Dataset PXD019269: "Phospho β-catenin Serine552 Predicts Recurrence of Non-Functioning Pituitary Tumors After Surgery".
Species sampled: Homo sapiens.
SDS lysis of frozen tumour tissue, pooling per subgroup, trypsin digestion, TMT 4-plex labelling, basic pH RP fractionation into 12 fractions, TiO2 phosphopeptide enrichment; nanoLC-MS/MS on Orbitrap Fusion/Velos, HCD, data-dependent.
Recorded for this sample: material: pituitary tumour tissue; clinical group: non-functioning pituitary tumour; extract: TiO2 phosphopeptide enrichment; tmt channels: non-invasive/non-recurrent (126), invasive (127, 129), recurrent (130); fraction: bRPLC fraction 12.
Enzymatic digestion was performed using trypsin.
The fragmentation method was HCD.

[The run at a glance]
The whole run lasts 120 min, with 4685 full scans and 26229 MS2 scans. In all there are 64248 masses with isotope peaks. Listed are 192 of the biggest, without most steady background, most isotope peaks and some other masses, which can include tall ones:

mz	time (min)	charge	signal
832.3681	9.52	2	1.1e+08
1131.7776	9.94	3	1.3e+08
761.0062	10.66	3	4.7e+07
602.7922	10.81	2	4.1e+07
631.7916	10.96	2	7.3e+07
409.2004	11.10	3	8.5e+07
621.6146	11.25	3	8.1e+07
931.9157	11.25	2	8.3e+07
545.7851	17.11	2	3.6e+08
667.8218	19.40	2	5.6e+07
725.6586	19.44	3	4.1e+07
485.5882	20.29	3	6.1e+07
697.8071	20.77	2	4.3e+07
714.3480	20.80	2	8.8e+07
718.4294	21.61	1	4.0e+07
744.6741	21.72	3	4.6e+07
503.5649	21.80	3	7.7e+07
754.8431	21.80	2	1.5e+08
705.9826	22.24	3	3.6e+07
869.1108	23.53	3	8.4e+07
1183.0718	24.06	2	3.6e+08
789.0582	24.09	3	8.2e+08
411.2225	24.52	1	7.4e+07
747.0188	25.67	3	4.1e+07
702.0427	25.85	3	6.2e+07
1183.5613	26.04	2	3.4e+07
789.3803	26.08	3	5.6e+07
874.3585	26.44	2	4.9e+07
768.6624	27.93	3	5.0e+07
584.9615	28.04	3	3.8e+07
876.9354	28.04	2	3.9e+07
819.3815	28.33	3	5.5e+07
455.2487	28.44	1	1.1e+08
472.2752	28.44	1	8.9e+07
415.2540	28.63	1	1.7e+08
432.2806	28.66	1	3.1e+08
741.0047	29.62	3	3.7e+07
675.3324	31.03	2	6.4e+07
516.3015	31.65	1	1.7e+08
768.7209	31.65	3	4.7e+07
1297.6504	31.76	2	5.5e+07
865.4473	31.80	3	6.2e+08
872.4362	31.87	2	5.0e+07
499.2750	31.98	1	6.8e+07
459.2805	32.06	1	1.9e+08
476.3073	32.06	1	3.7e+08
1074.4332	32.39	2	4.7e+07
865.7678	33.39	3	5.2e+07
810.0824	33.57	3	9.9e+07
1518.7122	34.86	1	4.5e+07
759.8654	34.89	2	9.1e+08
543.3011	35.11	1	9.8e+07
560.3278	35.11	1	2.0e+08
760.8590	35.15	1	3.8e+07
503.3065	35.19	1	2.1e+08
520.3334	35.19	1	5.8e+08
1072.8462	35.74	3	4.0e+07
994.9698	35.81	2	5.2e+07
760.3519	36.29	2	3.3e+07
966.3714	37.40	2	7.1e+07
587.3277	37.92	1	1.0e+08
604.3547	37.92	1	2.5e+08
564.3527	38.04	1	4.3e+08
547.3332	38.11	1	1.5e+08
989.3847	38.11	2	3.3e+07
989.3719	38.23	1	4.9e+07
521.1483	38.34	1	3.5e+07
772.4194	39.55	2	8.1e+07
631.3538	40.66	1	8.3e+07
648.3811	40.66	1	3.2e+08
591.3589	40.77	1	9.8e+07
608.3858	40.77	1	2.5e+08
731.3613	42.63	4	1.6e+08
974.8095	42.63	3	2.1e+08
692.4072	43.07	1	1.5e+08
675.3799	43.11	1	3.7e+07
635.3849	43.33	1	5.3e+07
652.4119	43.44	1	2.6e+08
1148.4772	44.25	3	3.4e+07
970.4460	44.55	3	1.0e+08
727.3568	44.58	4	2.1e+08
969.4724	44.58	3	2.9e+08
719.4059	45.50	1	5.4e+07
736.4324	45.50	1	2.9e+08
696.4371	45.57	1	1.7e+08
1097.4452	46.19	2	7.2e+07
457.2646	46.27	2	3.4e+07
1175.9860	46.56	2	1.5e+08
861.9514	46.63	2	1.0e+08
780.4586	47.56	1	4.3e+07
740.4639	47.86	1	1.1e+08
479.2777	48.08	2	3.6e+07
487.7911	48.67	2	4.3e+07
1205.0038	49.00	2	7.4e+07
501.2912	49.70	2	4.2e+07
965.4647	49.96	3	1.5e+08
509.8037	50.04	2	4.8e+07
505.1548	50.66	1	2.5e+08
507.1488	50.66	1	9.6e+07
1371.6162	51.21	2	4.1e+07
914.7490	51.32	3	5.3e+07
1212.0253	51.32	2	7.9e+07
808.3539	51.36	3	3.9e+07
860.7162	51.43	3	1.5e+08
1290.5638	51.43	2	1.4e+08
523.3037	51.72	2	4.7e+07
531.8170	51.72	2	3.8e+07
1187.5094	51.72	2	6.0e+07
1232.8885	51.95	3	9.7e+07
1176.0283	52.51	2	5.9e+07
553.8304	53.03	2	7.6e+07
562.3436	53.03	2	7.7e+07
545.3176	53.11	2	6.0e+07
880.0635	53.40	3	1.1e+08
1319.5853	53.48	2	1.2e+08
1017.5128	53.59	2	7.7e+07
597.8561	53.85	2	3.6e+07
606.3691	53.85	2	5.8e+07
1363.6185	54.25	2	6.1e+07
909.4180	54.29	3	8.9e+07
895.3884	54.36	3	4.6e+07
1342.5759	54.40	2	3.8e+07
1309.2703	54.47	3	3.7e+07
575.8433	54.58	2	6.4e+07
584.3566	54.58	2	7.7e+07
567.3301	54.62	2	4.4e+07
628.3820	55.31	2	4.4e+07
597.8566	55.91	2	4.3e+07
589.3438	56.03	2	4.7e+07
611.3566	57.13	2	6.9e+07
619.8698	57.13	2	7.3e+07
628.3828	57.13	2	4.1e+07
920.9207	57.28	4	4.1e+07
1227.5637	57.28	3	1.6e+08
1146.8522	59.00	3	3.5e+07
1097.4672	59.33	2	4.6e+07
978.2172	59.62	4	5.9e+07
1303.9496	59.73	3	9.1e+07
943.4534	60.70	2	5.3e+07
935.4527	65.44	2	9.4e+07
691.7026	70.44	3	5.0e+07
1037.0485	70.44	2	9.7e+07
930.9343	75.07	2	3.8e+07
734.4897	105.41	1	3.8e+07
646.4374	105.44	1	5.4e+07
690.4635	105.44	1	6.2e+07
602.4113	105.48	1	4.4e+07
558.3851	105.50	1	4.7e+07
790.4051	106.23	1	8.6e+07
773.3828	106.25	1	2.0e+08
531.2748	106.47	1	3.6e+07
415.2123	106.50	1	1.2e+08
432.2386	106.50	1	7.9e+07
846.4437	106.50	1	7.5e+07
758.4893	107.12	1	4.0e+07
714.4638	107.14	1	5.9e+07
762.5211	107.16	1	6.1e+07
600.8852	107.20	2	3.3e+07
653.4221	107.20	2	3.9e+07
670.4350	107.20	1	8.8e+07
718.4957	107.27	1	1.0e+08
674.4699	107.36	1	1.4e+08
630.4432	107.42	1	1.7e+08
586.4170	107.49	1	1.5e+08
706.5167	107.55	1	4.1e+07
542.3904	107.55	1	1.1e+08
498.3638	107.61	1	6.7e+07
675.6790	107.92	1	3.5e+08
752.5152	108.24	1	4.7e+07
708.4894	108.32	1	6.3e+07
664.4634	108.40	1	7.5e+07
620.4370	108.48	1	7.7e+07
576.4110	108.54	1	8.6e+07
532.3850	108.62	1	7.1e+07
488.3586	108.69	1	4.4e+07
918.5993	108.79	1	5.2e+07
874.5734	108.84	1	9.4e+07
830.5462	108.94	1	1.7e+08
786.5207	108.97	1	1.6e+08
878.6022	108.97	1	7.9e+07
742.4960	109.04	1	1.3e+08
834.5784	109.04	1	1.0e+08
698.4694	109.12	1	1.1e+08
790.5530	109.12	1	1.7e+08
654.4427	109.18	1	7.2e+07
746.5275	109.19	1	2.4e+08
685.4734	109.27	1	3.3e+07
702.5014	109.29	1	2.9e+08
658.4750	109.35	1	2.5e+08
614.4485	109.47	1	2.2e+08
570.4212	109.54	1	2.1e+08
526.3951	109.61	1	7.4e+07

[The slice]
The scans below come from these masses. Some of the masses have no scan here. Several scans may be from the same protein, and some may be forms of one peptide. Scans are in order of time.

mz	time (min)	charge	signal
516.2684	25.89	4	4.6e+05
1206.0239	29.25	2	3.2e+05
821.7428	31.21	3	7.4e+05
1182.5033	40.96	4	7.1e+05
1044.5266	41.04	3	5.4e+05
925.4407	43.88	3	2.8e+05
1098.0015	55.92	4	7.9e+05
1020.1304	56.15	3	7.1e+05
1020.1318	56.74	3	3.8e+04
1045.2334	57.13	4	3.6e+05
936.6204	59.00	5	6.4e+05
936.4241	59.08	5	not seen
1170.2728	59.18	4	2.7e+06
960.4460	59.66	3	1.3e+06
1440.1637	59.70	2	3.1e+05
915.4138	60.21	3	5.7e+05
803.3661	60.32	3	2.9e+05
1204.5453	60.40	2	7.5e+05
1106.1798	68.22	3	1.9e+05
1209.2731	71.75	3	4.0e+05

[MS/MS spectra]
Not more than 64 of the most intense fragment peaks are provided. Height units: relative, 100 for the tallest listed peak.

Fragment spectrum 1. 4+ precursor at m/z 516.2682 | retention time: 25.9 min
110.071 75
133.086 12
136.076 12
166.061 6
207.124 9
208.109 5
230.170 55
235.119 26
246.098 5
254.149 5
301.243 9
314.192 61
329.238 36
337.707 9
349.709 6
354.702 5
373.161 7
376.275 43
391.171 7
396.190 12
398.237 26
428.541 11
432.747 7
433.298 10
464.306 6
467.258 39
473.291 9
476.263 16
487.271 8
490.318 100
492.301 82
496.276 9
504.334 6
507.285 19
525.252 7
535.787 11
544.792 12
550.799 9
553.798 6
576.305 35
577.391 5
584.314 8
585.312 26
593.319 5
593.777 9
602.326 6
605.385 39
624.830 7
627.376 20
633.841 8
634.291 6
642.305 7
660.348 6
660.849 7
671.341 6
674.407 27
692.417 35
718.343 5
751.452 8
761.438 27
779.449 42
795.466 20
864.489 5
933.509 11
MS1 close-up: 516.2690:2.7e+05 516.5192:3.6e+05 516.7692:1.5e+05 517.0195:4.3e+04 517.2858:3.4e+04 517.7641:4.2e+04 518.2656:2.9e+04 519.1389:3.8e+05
Suggested sequence: (tmt)-VYISSPHSS(ph)PAHNK(tmt) (0.98)
Peaks accounted for: 110.07 is imm(H); 136.08 is imm(Y); 207.12 is internal-PH-CO; 230.17 is cleaved tag; 235.12 is internal-PH; 301.24 is a1; 314.19 is y3(2+); 329.24 is b1; 349.71 is y4(2+); 376.28 is y1; 396.19 is y8(3+); 398.24 is y5(2+); 428.54 is y9(3+); 432.75 is y6-H3PO4(2+); 464.31 is a2; 473.29 is y2-NH3; 476.26 is y7-H3PO4(2+); 490.32 is y2; 492.30 is b2; 507.29 is b7(2+); 525.25 is y7(2+); 544.79 is y8-H3PO4(2+); 550.80 is b8(2+); 577.39 is a3; 585.31 is b9-H3PO4(2+); 593.32 is y9-H3PO4(2+); 593.78 is y8(2+); 605.39 is b3; 627.38 is y3; 633.84 is b10-H3PO4(2+); 642.31 is y9(2+); 674.41 is b4-H2O; 692.42 is b4; 718.34 is b11(2+); 751.45 is a5; 761.44 is b5-H2O; 779.45 is b5; 795.47 is y5; 864.49 is y6-H3PO4

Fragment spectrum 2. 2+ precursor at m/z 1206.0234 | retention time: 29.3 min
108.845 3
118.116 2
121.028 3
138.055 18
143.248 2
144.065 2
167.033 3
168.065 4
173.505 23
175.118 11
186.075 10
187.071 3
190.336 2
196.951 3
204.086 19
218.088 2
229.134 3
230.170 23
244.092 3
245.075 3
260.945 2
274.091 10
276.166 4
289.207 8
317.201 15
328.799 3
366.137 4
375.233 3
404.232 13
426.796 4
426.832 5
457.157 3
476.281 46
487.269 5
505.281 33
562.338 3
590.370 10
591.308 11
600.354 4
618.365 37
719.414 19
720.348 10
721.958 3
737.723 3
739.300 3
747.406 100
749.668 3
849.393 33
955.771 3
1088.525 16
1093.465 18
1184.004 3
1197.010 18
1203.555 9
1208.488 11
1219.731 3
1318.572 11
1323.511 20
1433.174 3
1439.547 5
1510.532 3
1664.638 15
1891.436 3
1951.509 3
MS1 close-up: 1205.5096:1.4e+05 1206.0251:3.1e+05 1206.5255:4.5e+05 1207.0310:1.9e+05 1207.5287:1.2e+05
Suggested sequence: (tmt)-SSTLEPEDDDEDEEDTVTR (0.99)
Peaks accounted for: 175.12 is y1; 230.17 is cleaved tag; 245.08 is internal-ED; 276.17 is y2; 289.21 is a1; 317.20 is b1; 375.23 is y3; 404.23 is b2; 457.16 is internal-PEDD; 476.28 is y4; 487.27 is b3-H2O; 505.28 is b3; 590.37 is a4; 591.31 is y5; 600.35 is b4-H2O; 618.37 is b4; 719.41 is a5; 720.35 is y6; 747.41 is b5; 849.39 is y7; 1088.53 is b8; 1093.47 is y9; 1197.01 is precursor-H2O(2+); 1203.56 is b9; 1208.49 is y10; 1318.57 is b10; 1323.51 is y11; 1664.64 is y14

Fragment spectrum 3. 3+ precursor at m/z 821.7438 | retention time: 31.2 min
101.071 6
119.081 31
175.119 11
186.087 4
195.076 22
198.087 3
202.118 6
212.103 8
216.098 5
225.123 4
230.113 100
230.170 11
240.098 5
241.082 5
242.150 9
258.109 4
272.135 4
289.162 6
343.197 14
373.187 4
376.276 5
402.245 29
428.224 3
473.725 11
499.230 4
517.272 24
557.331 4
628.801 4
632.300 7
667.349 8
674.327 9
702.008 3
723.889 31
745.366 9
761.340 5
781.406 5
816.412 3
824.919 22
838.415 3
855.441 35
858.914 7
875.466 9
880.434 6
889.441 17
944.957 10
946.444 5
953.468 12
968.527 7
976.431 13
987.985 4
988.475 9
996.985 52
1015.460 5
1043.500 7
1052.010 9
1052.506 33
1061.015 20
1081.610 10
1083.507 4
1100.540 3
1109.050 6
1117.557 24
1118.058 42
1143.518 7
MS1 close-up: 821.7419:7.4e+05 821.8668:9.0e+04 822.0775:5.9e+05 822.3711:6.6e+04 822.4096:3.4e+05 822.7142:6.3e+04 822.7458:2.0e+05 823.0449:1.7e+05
Suggested sequence: TQIQSQESDLK(tmt)SQEDDLNR (0.99)
Peaks accounted for: 101.07 is imm(Q); 175.12 is y1; 198.09 is internal-QS-H2O; 202.12 is a2; 212.10 is b2-H2O; 216.10 is internal-QS; 230.11 is b2; 230.17 is cleaved tag; 240.10 is internal-QE-H2O; 242.15 is internal-QI; 258.11 is internal-QE; 272.14 is y2-NH3; 289.16 is y2; 343.20 is b3; 402.25 is y3; 517.27 is y4; 632.30 is y5; 667.35 is y9(2+); 723.89 is y10(2+); 761.34 is y6; 781.41 is y11(2+); 816.41 is y12-NH3(2+); 824.92 is y12(2+); 880.43 is y13-H2O(2+); 889.44 is y13(2+); 944.96 is y14-NH3(2+); 953.47 is y14(2+); 976.43 is y8; 987.99 is y15-H2O(2+); 988.48 is y15-NH3(2+); 996.99 is y15(2+); 1052.01 is y16-H2O(2+); 1052.51 is y16-NH3(2+); 1061.02 is y16(2+); 1109.05 is y17-NH3(2+); 1117.56 is y17(2+); 1118.06 is y17(2+) isotope

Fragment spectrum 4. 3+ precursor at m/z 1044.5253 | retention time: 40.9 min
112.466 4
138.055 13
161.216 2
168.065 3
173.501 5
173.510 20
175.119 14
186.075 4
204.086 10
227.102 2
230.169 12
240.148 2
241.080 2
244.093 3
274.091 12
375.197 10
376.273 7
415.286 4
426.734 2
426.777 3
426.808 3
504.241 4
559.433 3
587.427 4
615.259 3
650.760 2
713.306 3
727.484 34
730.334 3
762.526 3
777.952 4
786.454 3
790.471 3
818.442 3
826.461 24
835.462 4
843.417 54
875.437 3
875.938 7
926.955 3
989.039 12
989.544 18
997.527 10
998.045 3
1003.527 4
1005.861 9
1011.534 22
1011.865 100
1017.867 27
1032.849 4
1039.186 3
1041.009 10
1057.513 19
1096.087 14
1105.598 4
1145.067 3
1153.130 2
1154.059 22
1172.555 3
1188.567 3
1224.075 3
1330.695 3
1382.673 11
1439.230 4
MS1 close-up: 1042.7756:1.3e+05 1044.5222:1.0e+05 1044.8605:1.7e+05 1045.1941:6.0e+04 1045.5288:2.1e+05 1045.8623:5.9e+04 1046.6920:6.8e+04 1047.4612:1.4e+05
Suggested sequence: (tmt)-K(tmt)AS(ph)PEAASTPRDPIDVDLPEEAER (0.99)
Peaks accounted for: 175.12 is y1; 227.10 is internal-PE; 230.17 is cleaved tag; 375.20 is y3; 504.24 is y4; 559.43 is a1; 587.43 is b1; 713.31 is y6-NH3; 727.48 is b3-H3PO4; 730.33 is y6; 826.46 is b12-H3PO4(2+); 843.42 is y7; 875.94 is y15(2+); 989.04 is b15-H3PO4(2+); 989.54 is b15-H3PO4(2+) isotope; 1011.87 is precursor-H3PO4(3+); 1041.01 is y19(2+); 1057.51 is y9; 1096.09 is b17-H3PO4(2+); 1145.07 is b17(2+); 1154.06 is y21(2+); 1188.57 is y22-H3PO4(2+); 1224.08 is y23-H3PO4(2+); 1382.67 is y12

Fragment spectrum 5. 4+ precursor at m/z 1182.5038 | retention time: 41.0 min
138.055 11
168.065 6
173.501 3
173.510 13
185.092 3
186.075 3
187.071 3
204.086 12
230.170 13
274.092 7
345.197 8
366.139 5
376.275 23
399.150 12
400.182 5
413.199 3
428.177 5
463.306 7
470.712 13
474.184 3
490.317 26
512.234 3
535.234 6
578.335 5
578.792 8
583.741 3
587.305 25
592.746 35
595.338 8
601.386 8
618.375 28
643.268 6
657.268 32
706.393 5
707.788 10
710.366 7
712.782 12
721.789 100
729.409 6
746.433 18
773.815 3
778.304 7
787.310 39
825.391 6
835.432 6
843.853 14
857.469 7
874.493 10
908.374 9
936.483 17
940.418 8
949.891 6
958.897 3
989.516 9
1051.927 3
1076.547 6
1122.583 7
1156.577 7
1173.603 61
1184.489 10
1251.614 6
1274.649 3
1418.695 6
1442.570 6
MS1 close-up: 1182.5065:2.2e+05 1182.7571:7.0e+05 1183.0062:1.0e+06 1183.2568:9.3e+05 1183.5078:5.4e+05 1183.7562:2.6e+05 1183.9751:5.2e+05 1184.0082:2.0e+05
Suggested sequence: (tmt)-DLHDDDEDEEMLETADGESMNTEESNQGSTPSDQQQNK(tmt) (0.99)
Peaks accounted for: 185.09 is internal-PS; 187.07 is internal-AD; 230.17 is cleaved tag; 345.20 is b1; 376.28 is y1; 413.20 is b5(2+); 428.18 is internal-PSDQ; 470.71 is b6(2+); 474.18 is internal-NTEE; 490.32 is y2; 535.23 is b7(2+); 578.79 is y8-NH3(2+); 583.74 is b8-H2O(2+); 587.31 is y8(2+); 592.75 is b8(2+); 595.34 is b3; 618.38 is y3; 657.27 is b9(2+); 710.37 is b4; 712.78 is b10-H2O(2+); 721.79 is b10(2+); 729.41 is y4-NH3; 746.43 is y4; 778.30 is b11-H2O(2+); 787.31 is b11(2+); 825.39 is b5; 843.85 is b12(2+); 857.47 is y5-NH3; 874.49 is y5; 908.37 is b13(2+); 940.42 is b6; 949.89 is b14-H2O(2+); 958.90 is b14(2+); 989.52 is y6; 1051.93 is b16(2+); 1076.55 is y7; 1156.58 is y8-NH3; 1173.60 is y8; 1184.49 is b8; 1274.65 is y9; 1418.70 is y11; 1442.57 is b10

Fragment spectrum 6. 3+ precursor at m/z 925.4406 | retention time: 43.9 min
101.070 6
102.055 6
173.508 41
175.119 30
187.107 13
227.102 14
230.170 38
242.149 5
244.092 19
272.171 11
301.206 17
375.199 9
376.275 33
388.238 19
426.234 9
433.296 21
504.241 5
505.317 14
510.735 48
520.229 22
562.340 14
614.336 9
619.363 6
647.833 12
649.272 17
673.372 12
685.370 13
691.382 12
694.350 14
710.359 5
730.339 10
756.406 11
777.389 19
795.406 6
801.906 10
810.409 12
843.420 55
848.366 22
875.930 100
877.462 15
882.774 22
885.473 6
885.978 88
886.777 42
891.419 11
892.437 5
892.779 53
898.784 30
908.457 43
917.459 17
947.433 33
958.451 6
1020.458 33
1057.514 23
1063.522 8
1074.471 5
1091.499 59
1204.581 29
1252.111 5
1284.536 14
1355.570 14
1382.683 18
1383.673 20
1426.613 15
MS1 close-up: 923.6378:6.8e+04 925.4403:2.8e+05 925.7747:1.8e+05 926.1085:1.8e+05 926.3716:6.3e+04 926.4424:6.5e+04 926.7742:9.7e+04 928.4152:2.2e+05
Relative to scan 4, this peptide measures about 357.25 Da lighter. The peaks in common include that scan's y1, y3, y4, y6, y7, y9, y12 and y15(2+).
Suggested sequence: (tmt)-ASPEAAS(ph)TPRDPIDVDLPEEAER (0.55); else (tmt)-ASPEAAST(ph)PRDPIDVDLPEEAER (0.40)
Positional isomers that this scan does not fully resolve.
Peaks accounted for under the best match: 102.06 is imm(E); 175.12 is y1; 230.17 is cleaved tag; 301.21 is b1; 375.20 is y3; 388.24 is b2; 504.24 is y4; 614.34 is b4; 647.83 is b11-H3PO4(2+); 685.37 is b5; 694.35 is internal-PRDPID; 730.34 is y6; 756.41 is b6; 810.41 is b14-H3PO4(2+); 843.42 is y7; 875.93 is y15(2+); 892.78 is precursor-H3PO4(3+); 917.46 is b16-H3PO4(2+); 958.45 is y8; 1057.51 is y9; 1382.68 is y12

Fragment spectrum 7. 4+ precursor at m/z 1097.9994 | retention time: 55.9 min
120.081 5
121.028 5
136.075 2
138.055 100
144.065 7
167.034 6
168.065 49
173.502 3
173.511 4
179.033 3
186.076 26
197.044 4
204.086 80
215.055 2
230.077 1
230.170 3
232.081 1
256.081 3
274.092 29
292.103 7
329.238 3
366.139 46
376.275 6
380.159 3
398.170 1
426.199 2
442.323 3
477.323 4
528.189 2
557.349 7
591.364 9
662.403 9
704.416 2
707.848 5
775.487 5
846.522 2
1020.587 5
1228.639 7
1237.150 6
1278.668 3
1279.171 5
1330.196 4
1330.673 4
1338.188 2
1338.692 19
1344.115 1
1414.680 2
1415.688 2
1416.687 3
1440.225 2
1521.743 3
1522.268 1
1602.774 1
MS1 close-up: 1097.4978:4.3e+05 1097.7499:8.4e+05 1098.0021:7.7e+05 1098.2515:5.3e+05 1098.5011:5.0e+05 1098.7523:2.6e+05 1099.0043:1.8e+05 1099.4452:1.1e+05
Suggested sequence: (tmt)-VIDFN(HexNAc4Hex5NeuAc1)C(cam)TTSSVSSALANTK(tmt) as its M+2 isotope (0.90)
Peaks accounted for: 120.08 is imm(F); 138.06 is HexNAc fragment oxonium; 144.07 is HexNAc fragment oxonium; 168.07 is HexNAc-2H2O oxonium; 186.08 is HexNAc-H2O oxonium; 204.09 is HexNAc oxonium; 230.17 is cleaved tag; 274.09 is NeuAc-H2O oxonium; 292.10 is NeuAc oxonium; 329.24 is b1; 366.14 is HexHexNAc oxonium; 376.28 is y1; 442.32 is b2; 477.32 is y2; 528.19 is Hex2HexNAc oxonium; 557.35 is b3; 591.36 is y3; 662.40 is y4; 704.42 is b4; 775.49 is y5; 846.52 is y6; 1020.59 is y8; 1237.15 is Y0(2+); 1338.69 is Y1(2+); 1440.23 is Y2(2+)

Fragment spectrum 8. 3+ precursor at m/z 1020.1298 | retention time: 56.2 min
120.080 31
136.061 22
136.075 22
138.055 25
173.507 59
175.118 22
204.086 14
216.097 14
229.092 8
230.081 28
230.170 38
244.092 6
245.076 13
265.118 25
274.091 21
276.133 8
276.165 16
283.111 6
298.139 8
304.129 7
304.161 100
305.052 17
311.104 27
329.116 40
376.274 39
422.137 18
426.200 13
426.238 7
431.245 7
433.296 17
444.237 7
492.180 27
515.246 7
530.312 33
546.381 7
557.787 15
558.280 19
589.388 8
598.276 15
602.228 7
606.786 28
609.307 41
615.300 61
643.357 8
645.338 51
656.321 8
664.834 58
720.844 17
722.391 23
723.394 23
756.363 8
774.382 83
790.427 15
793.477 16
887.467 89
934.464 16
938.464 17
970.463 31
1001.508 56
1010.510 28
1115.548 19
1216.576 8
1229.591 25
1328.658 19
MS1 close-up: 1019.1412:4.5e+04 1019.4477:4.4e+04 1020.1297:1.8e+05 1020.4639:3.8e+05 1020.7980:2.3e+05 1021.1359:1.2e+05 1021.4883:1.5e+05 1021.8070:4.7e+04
Suggested sequence: (tmt)-NSVDELNNNVEAVSQTSSSSFQYM(ox)Y (0.90)
Peaks accounted for: 120.08 is imm(F); 136.08 is imm(Y); 230.17 is cleaved tag; 265.12 is y2-CH4SO; 311.10 is y2-H2O; 329.12 is y2; 431.25 is b2; 492.18 is y3; 530.31 is b3; 602.23 is y4-H2O; 645.34 is b4; 756.36 is b5-H2O; 774.38 is b5; 887.47 is b6; 1001.51 is b7; 1115.55 is b8; 1229.59 is b9; 1328.66 is b10

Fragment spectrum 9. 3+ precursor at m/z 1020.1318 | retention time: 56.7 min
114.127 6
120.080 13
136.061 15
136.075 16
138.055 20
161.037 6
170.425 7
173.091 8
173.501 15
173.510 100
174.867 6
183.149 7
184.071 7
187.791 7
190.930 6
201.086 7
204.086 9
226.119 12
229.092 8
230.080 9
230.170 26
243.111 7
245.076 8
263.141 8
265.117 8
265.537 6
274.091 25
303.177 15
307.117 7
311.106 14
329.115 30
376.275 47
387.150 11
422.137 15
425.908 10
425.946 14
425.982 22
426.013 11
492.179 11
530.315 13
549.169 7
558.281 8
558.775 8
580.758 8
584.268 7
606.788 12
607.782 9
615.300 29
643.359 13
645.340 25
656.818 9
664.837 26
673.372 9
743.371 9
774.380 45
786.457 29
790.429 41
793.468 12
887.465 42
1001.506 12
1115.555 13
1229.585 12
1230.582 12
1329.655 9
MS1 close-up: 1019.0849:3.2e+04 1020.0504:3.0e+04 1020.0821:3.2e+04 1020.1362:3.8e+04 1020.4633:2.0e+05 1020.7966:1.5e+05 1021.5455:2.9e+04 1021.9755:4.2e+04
The same precursor as scan 8. Recurring here: that scan's b4, b5, b6, b7, b8, b9, y2 and y3.
Suggested sequence: (tmt)-NSVDELNNNVEAVSQTSSSSFQYM(ox)Y (0.90)
Peaks accounted for: 120.08 is imm(F); 136.08 is imm(Y); 230.17 is cleaved tag; 265.12 is y2-CH4SO; 311.11 is y2-H2O; 329.12 is y2; 492.18 is y3; 530.32 is b3; 645.34 is b4; 774.38 is b5; 887.47 is b6; 1001.51 is b7; 1115.56 is b8; 1229.59 is b9; 1230.58 is b9 isotope

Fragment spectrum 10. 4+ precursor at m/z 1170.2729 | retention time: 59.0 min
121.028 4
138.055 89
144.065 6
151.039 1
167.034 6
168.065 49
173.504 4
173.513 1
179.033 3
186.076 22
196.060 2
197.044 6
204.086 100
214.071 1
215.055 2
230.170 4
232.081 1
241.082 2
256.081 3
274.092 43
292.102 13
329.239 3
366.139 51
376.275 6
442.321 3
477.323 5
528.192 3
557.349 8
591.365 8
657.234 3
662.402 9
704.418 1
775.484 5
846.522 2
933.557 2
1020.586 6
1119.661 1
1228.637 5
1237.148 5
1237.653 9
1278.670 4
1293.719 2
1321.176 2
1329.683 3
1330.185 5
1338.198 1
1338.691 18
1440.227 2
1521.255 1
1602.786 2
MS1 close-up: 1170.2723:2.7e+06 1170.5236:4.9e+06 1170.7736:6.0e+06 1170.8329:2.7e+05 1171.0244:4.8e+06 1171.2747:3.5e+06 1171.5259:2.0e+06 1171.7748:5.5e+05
Suggested sequence: (tmt)-VIDFN(HexNAc4Hex5NeuAc2)C(cam)TTSSVSSALANTK(tmt) (0.90)
Peaks accounted for: 138.06 is HexNAc fragment oxonium; 144.07 is HexNAc fragment oxonium; 168.07 is HexNAc-2H2O oxonium; 186.08 is HexNAc-H2O oxonium; 204.09 is HexNAc oxonium; 230.17 is cleaved tag; 274.09 is NeuAc-H2O oxonium; 292.10 is NeuAc oxonium; 329.24 is b1; 366.14 is HexHexNAc oxonium; 376.28 is y1; 442.32 is b2; 477.32 is y2; 528.19 is Hex2HexNAc oxonium; 557.35 is b3; 591.37 is y3; 657.23 is HexHexNAcNeuAc oxonium; 662.40 is y4; 704.42 is b4; 775.48 is y5; 846.52 is y6; 933.56 is y7; 1020.59 is y8; 1119.66 is y9; 1237.15 is Y0(2+); 1237.65 is Y0(2+) isotope; 1293.72 is y11; 1338.69 is Y1(2+); 1440.23 is Y2(2+); 1521.26 is Y3(2+)

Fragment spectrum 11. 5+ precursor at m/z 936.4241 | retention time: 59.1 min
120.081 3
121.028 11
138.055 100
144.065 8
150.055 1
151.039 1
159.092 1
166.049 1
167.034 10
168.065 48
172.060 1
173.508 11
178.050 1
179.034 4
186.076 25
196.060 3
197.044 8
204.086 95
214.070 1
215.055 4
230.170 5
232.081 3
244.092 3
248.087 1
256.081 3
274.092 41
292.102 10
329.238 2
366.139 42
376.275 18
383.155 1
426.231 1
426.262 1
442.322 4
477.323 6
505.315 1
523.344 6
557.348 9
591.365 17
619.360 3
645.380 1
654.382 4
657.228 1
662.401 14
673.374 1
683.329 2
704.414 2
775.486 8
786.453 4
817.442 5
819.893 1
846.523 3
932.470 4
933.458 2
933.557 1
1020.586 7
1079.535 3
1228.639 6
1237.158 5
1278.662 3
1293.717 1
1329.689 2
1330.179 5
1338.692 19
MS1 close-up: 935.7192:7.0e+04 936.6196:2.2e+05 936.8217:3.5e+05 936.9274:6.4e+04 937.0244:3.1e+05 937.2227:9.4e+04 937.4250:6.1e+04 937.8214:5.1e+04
Suggested sequence: (tmt)-VIDFN(HexNAc4Hex5NeuAc2)C(cam)TTSSVSSALANTK(tmt) (0.90)
Peaks accounted for: 120.08 is imm(F); 138.06 is HexNAc fragment oxonium; 144.07 is HexNAc fragment oxonium; 168.07 is HexNAc-2H2O oxonium; 186.08 is HexNAc-H2O oxonium; 204.09 is HexNAc oxonium; 230.17 is cleaved tag; 274.09 is NeuAc-H2O oxonium; 292.10 is NeuAc oxonium; 329.24 is b1; 366.14 is HexHexNAc oxonium; 376.28 is y1; 442.32 is b2; 477.32 is y2; 557.35 is b3; 591.37 is y3; 645.38 is y4-NH3; 657.23 is HexHexNAcNeuAc oxonium; 662.40 is y4; 704.41 is b4; 775.49 is y5; 846.52 is y6; 933.56 is y7; 1020.59 is y8; 1079.54 is b7; 1237.16 is Y0(2+); 1293.72 is y11; 1338.69 is Y1(2+)

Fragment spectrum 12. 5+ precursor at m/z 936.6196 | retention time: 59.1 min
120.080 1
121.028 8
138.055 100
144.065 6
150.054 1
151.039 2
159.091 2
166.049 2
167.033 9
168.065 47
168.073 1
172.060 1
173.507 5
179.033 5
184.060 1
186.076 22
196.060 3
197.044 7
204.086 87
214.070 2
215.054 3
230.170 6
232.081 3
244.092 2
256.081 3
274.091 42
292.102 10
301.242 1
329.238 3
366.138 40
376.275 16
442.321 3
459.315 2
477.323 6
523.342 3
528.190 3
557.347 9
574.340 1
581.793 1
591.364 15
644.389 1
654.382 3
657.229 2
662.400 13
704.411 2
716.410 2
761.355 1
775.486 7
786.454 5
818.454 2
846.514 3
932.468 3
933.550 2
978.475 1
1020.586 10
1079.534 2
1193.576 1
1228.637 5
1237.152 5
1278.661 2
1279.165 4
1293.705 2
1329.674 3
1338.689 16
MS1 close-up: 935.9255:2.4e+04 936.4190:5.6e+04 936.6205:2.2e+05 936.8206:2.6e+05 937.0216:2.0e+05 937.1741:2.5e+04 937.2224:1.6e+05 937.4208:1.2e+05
Suggested sequence: (tmt)-VIDFN(HexNAc4Hex5NeuAc2)C(cam)TTSSVSSALANTK(tmt) as its M+1 isotope (0.90)
Peaks accounted for: 120.08 is imm(F); 138.06 is HexNAc fragment oxonium; 144.07 is HexNAc fragment oxonium; 168.07 is HexNAc-2H2O oxonium; 186.08 is HexNAc-H2O oxonium; 204.09 is HexNAc oxonium; 230.17 is cleaved tag; 274.09 is NeuAc-H2O oxonium; 292.10 is NeuAc oxonium; 301.24 is a1; 329.24 is b1; 366.14 is HexHexNAc oxonium; 376.28 is y1; 442.32 is b2; 459.32 is y2-H2O; 477.32 is y2; 528.19 is Hex2HexNAc oxonium; 557.35 is b3; 574.34 is y3-NH3; 591.36 is y3; 644.39 is y4-H2O; 657.23 is HexHexNAcNeuAc oxonium; 662.40 is y4; 704.41 is b4; 775.49 is y5; 818.45 is b5; 846.51 is y6; 933.55 is y7; 978.48 is b6; 1020.59 is y8; 1079.53 is b7; 1237.15 is Y0(2+); 1293.71 is y11; 1338.69 is Y1(2+)

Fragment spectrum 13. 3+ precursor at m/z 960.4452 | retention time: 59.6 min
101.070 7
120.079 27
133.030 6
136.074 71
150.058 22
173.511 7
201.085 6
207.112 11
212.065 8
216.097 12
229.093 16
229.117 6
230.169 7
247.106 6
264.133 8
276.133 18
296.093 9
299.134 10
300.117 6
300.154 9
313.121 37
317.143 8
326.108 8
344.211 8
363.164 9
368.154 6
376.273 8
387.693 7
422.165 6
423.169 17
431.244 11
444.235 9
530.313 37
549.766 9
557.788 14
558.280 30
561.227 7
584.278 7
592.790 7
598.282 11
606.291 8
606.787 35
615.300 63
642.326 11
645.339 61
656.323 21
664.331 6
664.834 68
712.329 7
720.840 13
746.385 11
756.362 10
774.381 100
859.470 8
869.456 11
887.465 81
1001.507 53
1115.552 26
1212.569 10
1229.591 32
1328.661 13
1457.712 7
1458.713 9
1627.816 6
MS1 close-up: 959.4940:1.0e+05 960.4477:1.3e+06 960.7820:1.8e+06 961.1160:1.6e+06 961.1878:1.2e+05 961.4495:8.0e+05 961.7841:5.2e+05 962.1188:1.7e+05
Compared with scan 8, the neutral mass is about 179.05 Da lighter. Shared peaks include that scan's b3, b4, b5, b6, b7, b8, b9 and b10. Moved by the same mass: that scan's y2 to 150.06 (y1 here), y3 to 313.12 (y2 here).
Suggested sequence: (tmt)-NSVDELNNNVEAVSQTSSSSFQYM (0.99)
Peaks accounted for: 101.07 is imm(Q); 120.08 is imm(F); 136.07 is imm(Y); 150.06 is y1; 201.09 is internal-EA; 216.10 is internal-SQ; 229.09 is internal-NN; 229.12 is internal-VE; 230.17 is cleaved tag; 276.13 is internal-FQ; 299.13 is internal-SQT-H2O; 300.15 is internal-VEA; 313.12 is y2; 317.14 is internal-SQT; 344.21 is b1; 363.16 is internal-SFQ; 423.17 is y3-H2O; 431.24 is b2; 530.31 is b3; 645.34 is b4; 746.39 is a5; 774.38 is b5; 859.47 is a6; 869.46 is b6-H2O; 887.47 is b6; 1001.51 is b7; 1115.55 is b8; 1212.57 is b9-NH3; 1229.59 is b9; 1328.66 is b10; 1457.71 is b11; 1458.71 is b11 isotope; 1627.82 is b13

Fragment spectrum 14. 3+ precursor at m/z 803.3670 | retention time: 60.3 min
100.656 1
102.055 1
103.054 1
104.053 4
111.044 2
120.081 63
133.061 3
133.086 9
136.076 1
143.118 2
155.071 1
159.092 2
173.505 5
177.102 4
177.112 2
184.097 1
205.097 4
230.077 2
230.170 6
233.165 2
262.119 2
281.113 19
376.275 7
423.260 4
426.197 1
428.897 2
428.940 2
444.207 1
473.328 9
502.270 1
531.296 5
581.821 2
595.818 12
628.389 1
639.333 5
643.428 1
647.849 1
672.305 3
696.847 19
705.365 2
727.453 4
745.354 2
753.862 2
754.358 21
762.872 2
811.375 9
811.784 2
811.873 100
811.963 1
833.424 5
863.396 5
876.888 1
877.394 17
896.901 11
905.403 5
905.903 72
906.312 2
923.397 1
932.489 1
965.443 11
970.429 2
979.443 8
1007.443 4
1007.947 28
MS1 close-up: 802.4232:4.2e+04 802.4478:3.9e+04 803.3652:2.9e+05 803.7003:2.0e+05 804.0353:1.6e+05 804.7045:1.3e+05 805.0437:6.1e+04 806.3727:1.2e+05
Suggested sequence: (tmt)-K(tmt)EESEESDDDMGFGLFD (0.99)
Peaks accounted for: 102.06 is imm(E); 104.05 is imm(M); 120.08 is imm(F); 177.10 is internal-GF-CO; 205.10 is internal-GF; 230.17 is cleaved tag; 262.12 is internal-GFG; 281.11 is y2; 423.26 is b3(2+); 531.30 is b5(2+); 595.82 is b6(2+); 639.33 is b7(2+); 696.85 is b8(2+); 745.35 is b9-H2O(2+); 754.36 is b9(2+); 811.87 is b10(2+); 877.39 is b11(2+); 896.90 is b12-H2O(2+); 905.90 is b12(2+); 970.43 is b13-H2O(2+); 979.44 is b13(2+); 1007.95 is b14(2+)

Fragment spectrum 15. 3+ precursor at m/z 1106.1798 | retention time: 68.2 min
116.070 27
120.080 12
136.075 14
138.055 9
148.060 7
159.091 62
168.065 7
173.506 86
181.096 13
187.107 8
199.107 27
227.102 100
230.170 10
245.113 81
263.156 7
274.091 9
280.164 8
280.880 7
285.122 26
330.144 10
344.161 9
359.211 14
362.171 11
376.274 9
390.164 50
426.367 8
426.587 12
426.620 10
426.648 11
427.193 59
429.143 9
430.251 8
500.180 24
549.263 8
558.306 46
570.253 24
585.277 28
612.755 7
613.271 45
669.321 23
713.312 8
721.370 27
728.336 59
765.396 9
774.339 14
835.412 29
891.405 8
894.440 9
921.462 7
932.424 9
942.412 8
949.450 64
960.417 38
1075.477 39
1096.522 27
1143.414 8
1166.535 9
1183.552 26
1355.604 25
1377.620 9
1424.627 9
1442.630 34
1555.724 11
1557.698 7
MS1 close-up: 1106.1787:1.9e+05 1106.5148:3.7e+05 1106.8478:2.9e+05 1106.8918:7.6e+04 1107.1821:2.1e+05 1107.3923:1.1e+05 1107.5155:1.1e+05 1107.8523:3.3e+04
Suggested sequence: (tmt)-EAQYNNFSGN(deam)SLPEYPTVPSYPGSGQWP (0.98)
Peaks accounted for: 116.07 is y1; 120.08 is imm(F); 136.08 is imm(Y); 159.09 is imm(W); 181.10 is internal-PT-H2O; 199.11 is internal-PT; 227.10 is internal-PE; 230.17 is cleaved tag; 344.16 is internal-YPT-H2O; 359.21 is b1; 362.17 is internal-YPT; 390.16 is internal-PEY; 427.19 is internal-PGSGQ; 430.25 is b2; 558.31 is b3; 613.27 is y6-H2O; 721.37 is b4; 728.34 is y7; 835.41 is b5; 891.41 is y8; 921.46 is a6; 932.42 is b6-NH3; 949.45 is b6; 960.42 is y9-H2O; 1075.48 is y10; 1096.52 is b7; 1166.54 is b8-NH3; 1183.55 is b8; 1355.60 is b10; 1424.63 is b11-H2O; 1442.63 is b11; 1555.72 is b12

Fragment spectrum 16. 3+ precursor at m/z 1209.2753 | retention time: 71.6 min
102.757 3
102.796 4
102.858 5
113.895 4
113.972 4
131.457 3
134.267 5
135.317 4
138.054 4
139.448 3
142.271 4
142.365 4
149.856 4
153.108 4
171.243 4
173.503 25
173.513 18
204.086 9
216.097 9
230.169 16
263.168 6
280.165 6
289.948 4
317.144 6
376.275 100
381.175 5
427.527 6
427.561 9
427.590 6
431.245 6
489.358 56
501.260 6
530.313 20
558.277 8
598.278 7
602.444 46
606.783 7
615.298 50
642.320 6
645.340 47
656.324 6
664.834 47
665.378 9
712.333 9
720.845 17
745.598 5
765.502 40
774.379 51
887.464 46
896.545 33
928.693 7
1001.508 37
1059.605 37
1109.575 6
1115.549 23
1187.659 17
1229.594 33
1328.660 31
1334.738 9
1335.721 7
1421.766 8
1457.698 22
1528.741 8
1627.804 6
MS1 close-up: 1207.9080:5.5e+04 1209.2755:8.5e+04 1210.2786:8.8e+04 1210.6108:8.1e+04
Against scan 13, the neutral mass is about 746.49 Da heavier. The peaks in common include scan 13's b5, b6, b7, b8, b9, b10, b11 and b13. Moved by the same mass: that scan's y1 to 896.55 (y5 here), y2 to 1059.61 (y6 here).
Suggested sequence: (tmt)-NSVDELNNNVEAVSQTSSSSFQYMYLLK(tmt) (0.99)
Peaks accounted for: 216.10 is internal-SQ; 230.17 is cleaved tag; 317.14 is internal-SQT; 376.28 is y1; 431.25 is b2; 489.36 is y2; 530.31 is b3; 602.44 is y3; 645.34 is b4; 765.50 is y4; 774.38 is b5; 887.46 is b6; 896.55 is y5; 1001.51 is b7; 1059.61 is y6; 1115.55 is b8; 1187.66 is y7; 1229.59 is b9; 1328.66 is b10; 1334.74 is y8; 1421.77 is y9; 1457.70 is b11; 1528.74 is b12; 1627.80 is b13

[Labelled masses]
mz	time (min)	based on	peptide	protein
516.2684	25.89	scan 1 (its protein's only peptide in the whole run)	(tmt)-VYISSPHSS(ph)PAHNK(tmt)	WDR11 (rests on one peptide)
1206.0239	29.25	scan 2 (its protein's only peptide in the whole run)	(tmt)-SSTLEPEDDDEDEEDTVTR	EVA1B (rests on one peptide)
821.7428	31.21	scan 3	TQIQSQESDLK(tmt)SQEDDLNR	EPS15L1
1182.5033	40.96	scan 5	(tmt)-DLHDDDEDEEMLETADGESMNTEESNQGSTPSDQQQNK(tmt)	PPP1R2B (or a close relative)
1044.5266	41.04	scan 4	(tmt)-K(tmt)AS(ph)PEAASTPRDPIDVDLPEEAER	PML
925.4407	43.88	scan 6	(tmt)-ASPEAAS(ph)TPRDPIDVDLPEEAER (site uncertain)	PML
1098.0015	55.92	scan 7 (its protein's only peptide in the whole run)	(tmt)-VIDFN(HexNAc4Hex5NeuAc1)C(cam)TTSSVSSALANTK(tmt) as its M+2 isotope	HRG (rests on one peptide)
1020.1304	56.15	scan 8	(tmt)-NSVDELNNNVEAVSQTSSSSFQYM(ox)Y	FGB
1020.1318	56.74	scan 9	(tmt)-NSVDELNNNVEAVSQTSSSSFQYM(ox)Y	FGB
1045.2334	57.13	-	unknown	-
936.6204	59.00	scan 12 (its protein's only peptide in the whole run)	(tmt)-VIDFN(HexNAc4Hex5NeuAc2)C(cam)TTSSVSSALANTK(tmt) as its M+1 isotope	HRG (rests on one peptide)
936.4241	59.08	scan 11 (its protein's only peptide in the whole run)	(tmt)-VIDFN(HexNAc4Hex5NeuAc2)C(cam)TTSSVSSALANTK(tmt)	HRG (rests on one peptide)
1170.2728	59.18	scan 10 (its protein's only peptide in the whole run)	(tmt)-VIDFN(HexNAc4Hex5NeuAc2)C(cam)TTSSVSSALANTK(tmt)	HRG (rests on one peptide)
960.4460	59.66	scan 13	(tmt)-NSVDELNNNVEAVSQTSSSSFQYM	FGB
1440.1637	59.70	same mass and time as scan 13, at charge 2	(tmt)-NSVDELNNNVEAVSQTSSSSFQYM	FGB
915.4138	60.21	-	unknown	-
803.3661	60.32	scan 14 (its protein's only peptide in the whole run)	(tmt)-K(tmt)EESEESDDDMGFGLFD	RPLP2 (or a close relative) (rests on one peptide)
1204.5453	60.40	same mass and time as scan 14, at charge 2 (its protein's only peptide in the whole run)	(tmt)-K(tmt)EESEESDDDMGFGLFD	RPLP2 (or a close relative) (rests on one peptide)
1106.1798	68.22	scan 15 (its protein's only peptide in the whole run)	(tmt)-EAQYNNFSGN(deam)SLPEYPTVPSYPGSGQWP	SCAMP4 (rests on one peptide)
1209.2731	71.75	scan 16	(tmt)-NSVDELNNNVEAVSQTSSSSFQYMYLLK(tmt)	FGB

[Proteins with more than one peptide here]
- Scans 4 and 6: 2 peptides of Protein PML (PML, P29590). These scans cover residues 401-424 of its 882 residues.
- Scans 8, 9, 13 and 16: 3 peptides of Fibrinogen beta chain (FGB, P02675). These scans cover residues 125-152 of its 491 residues.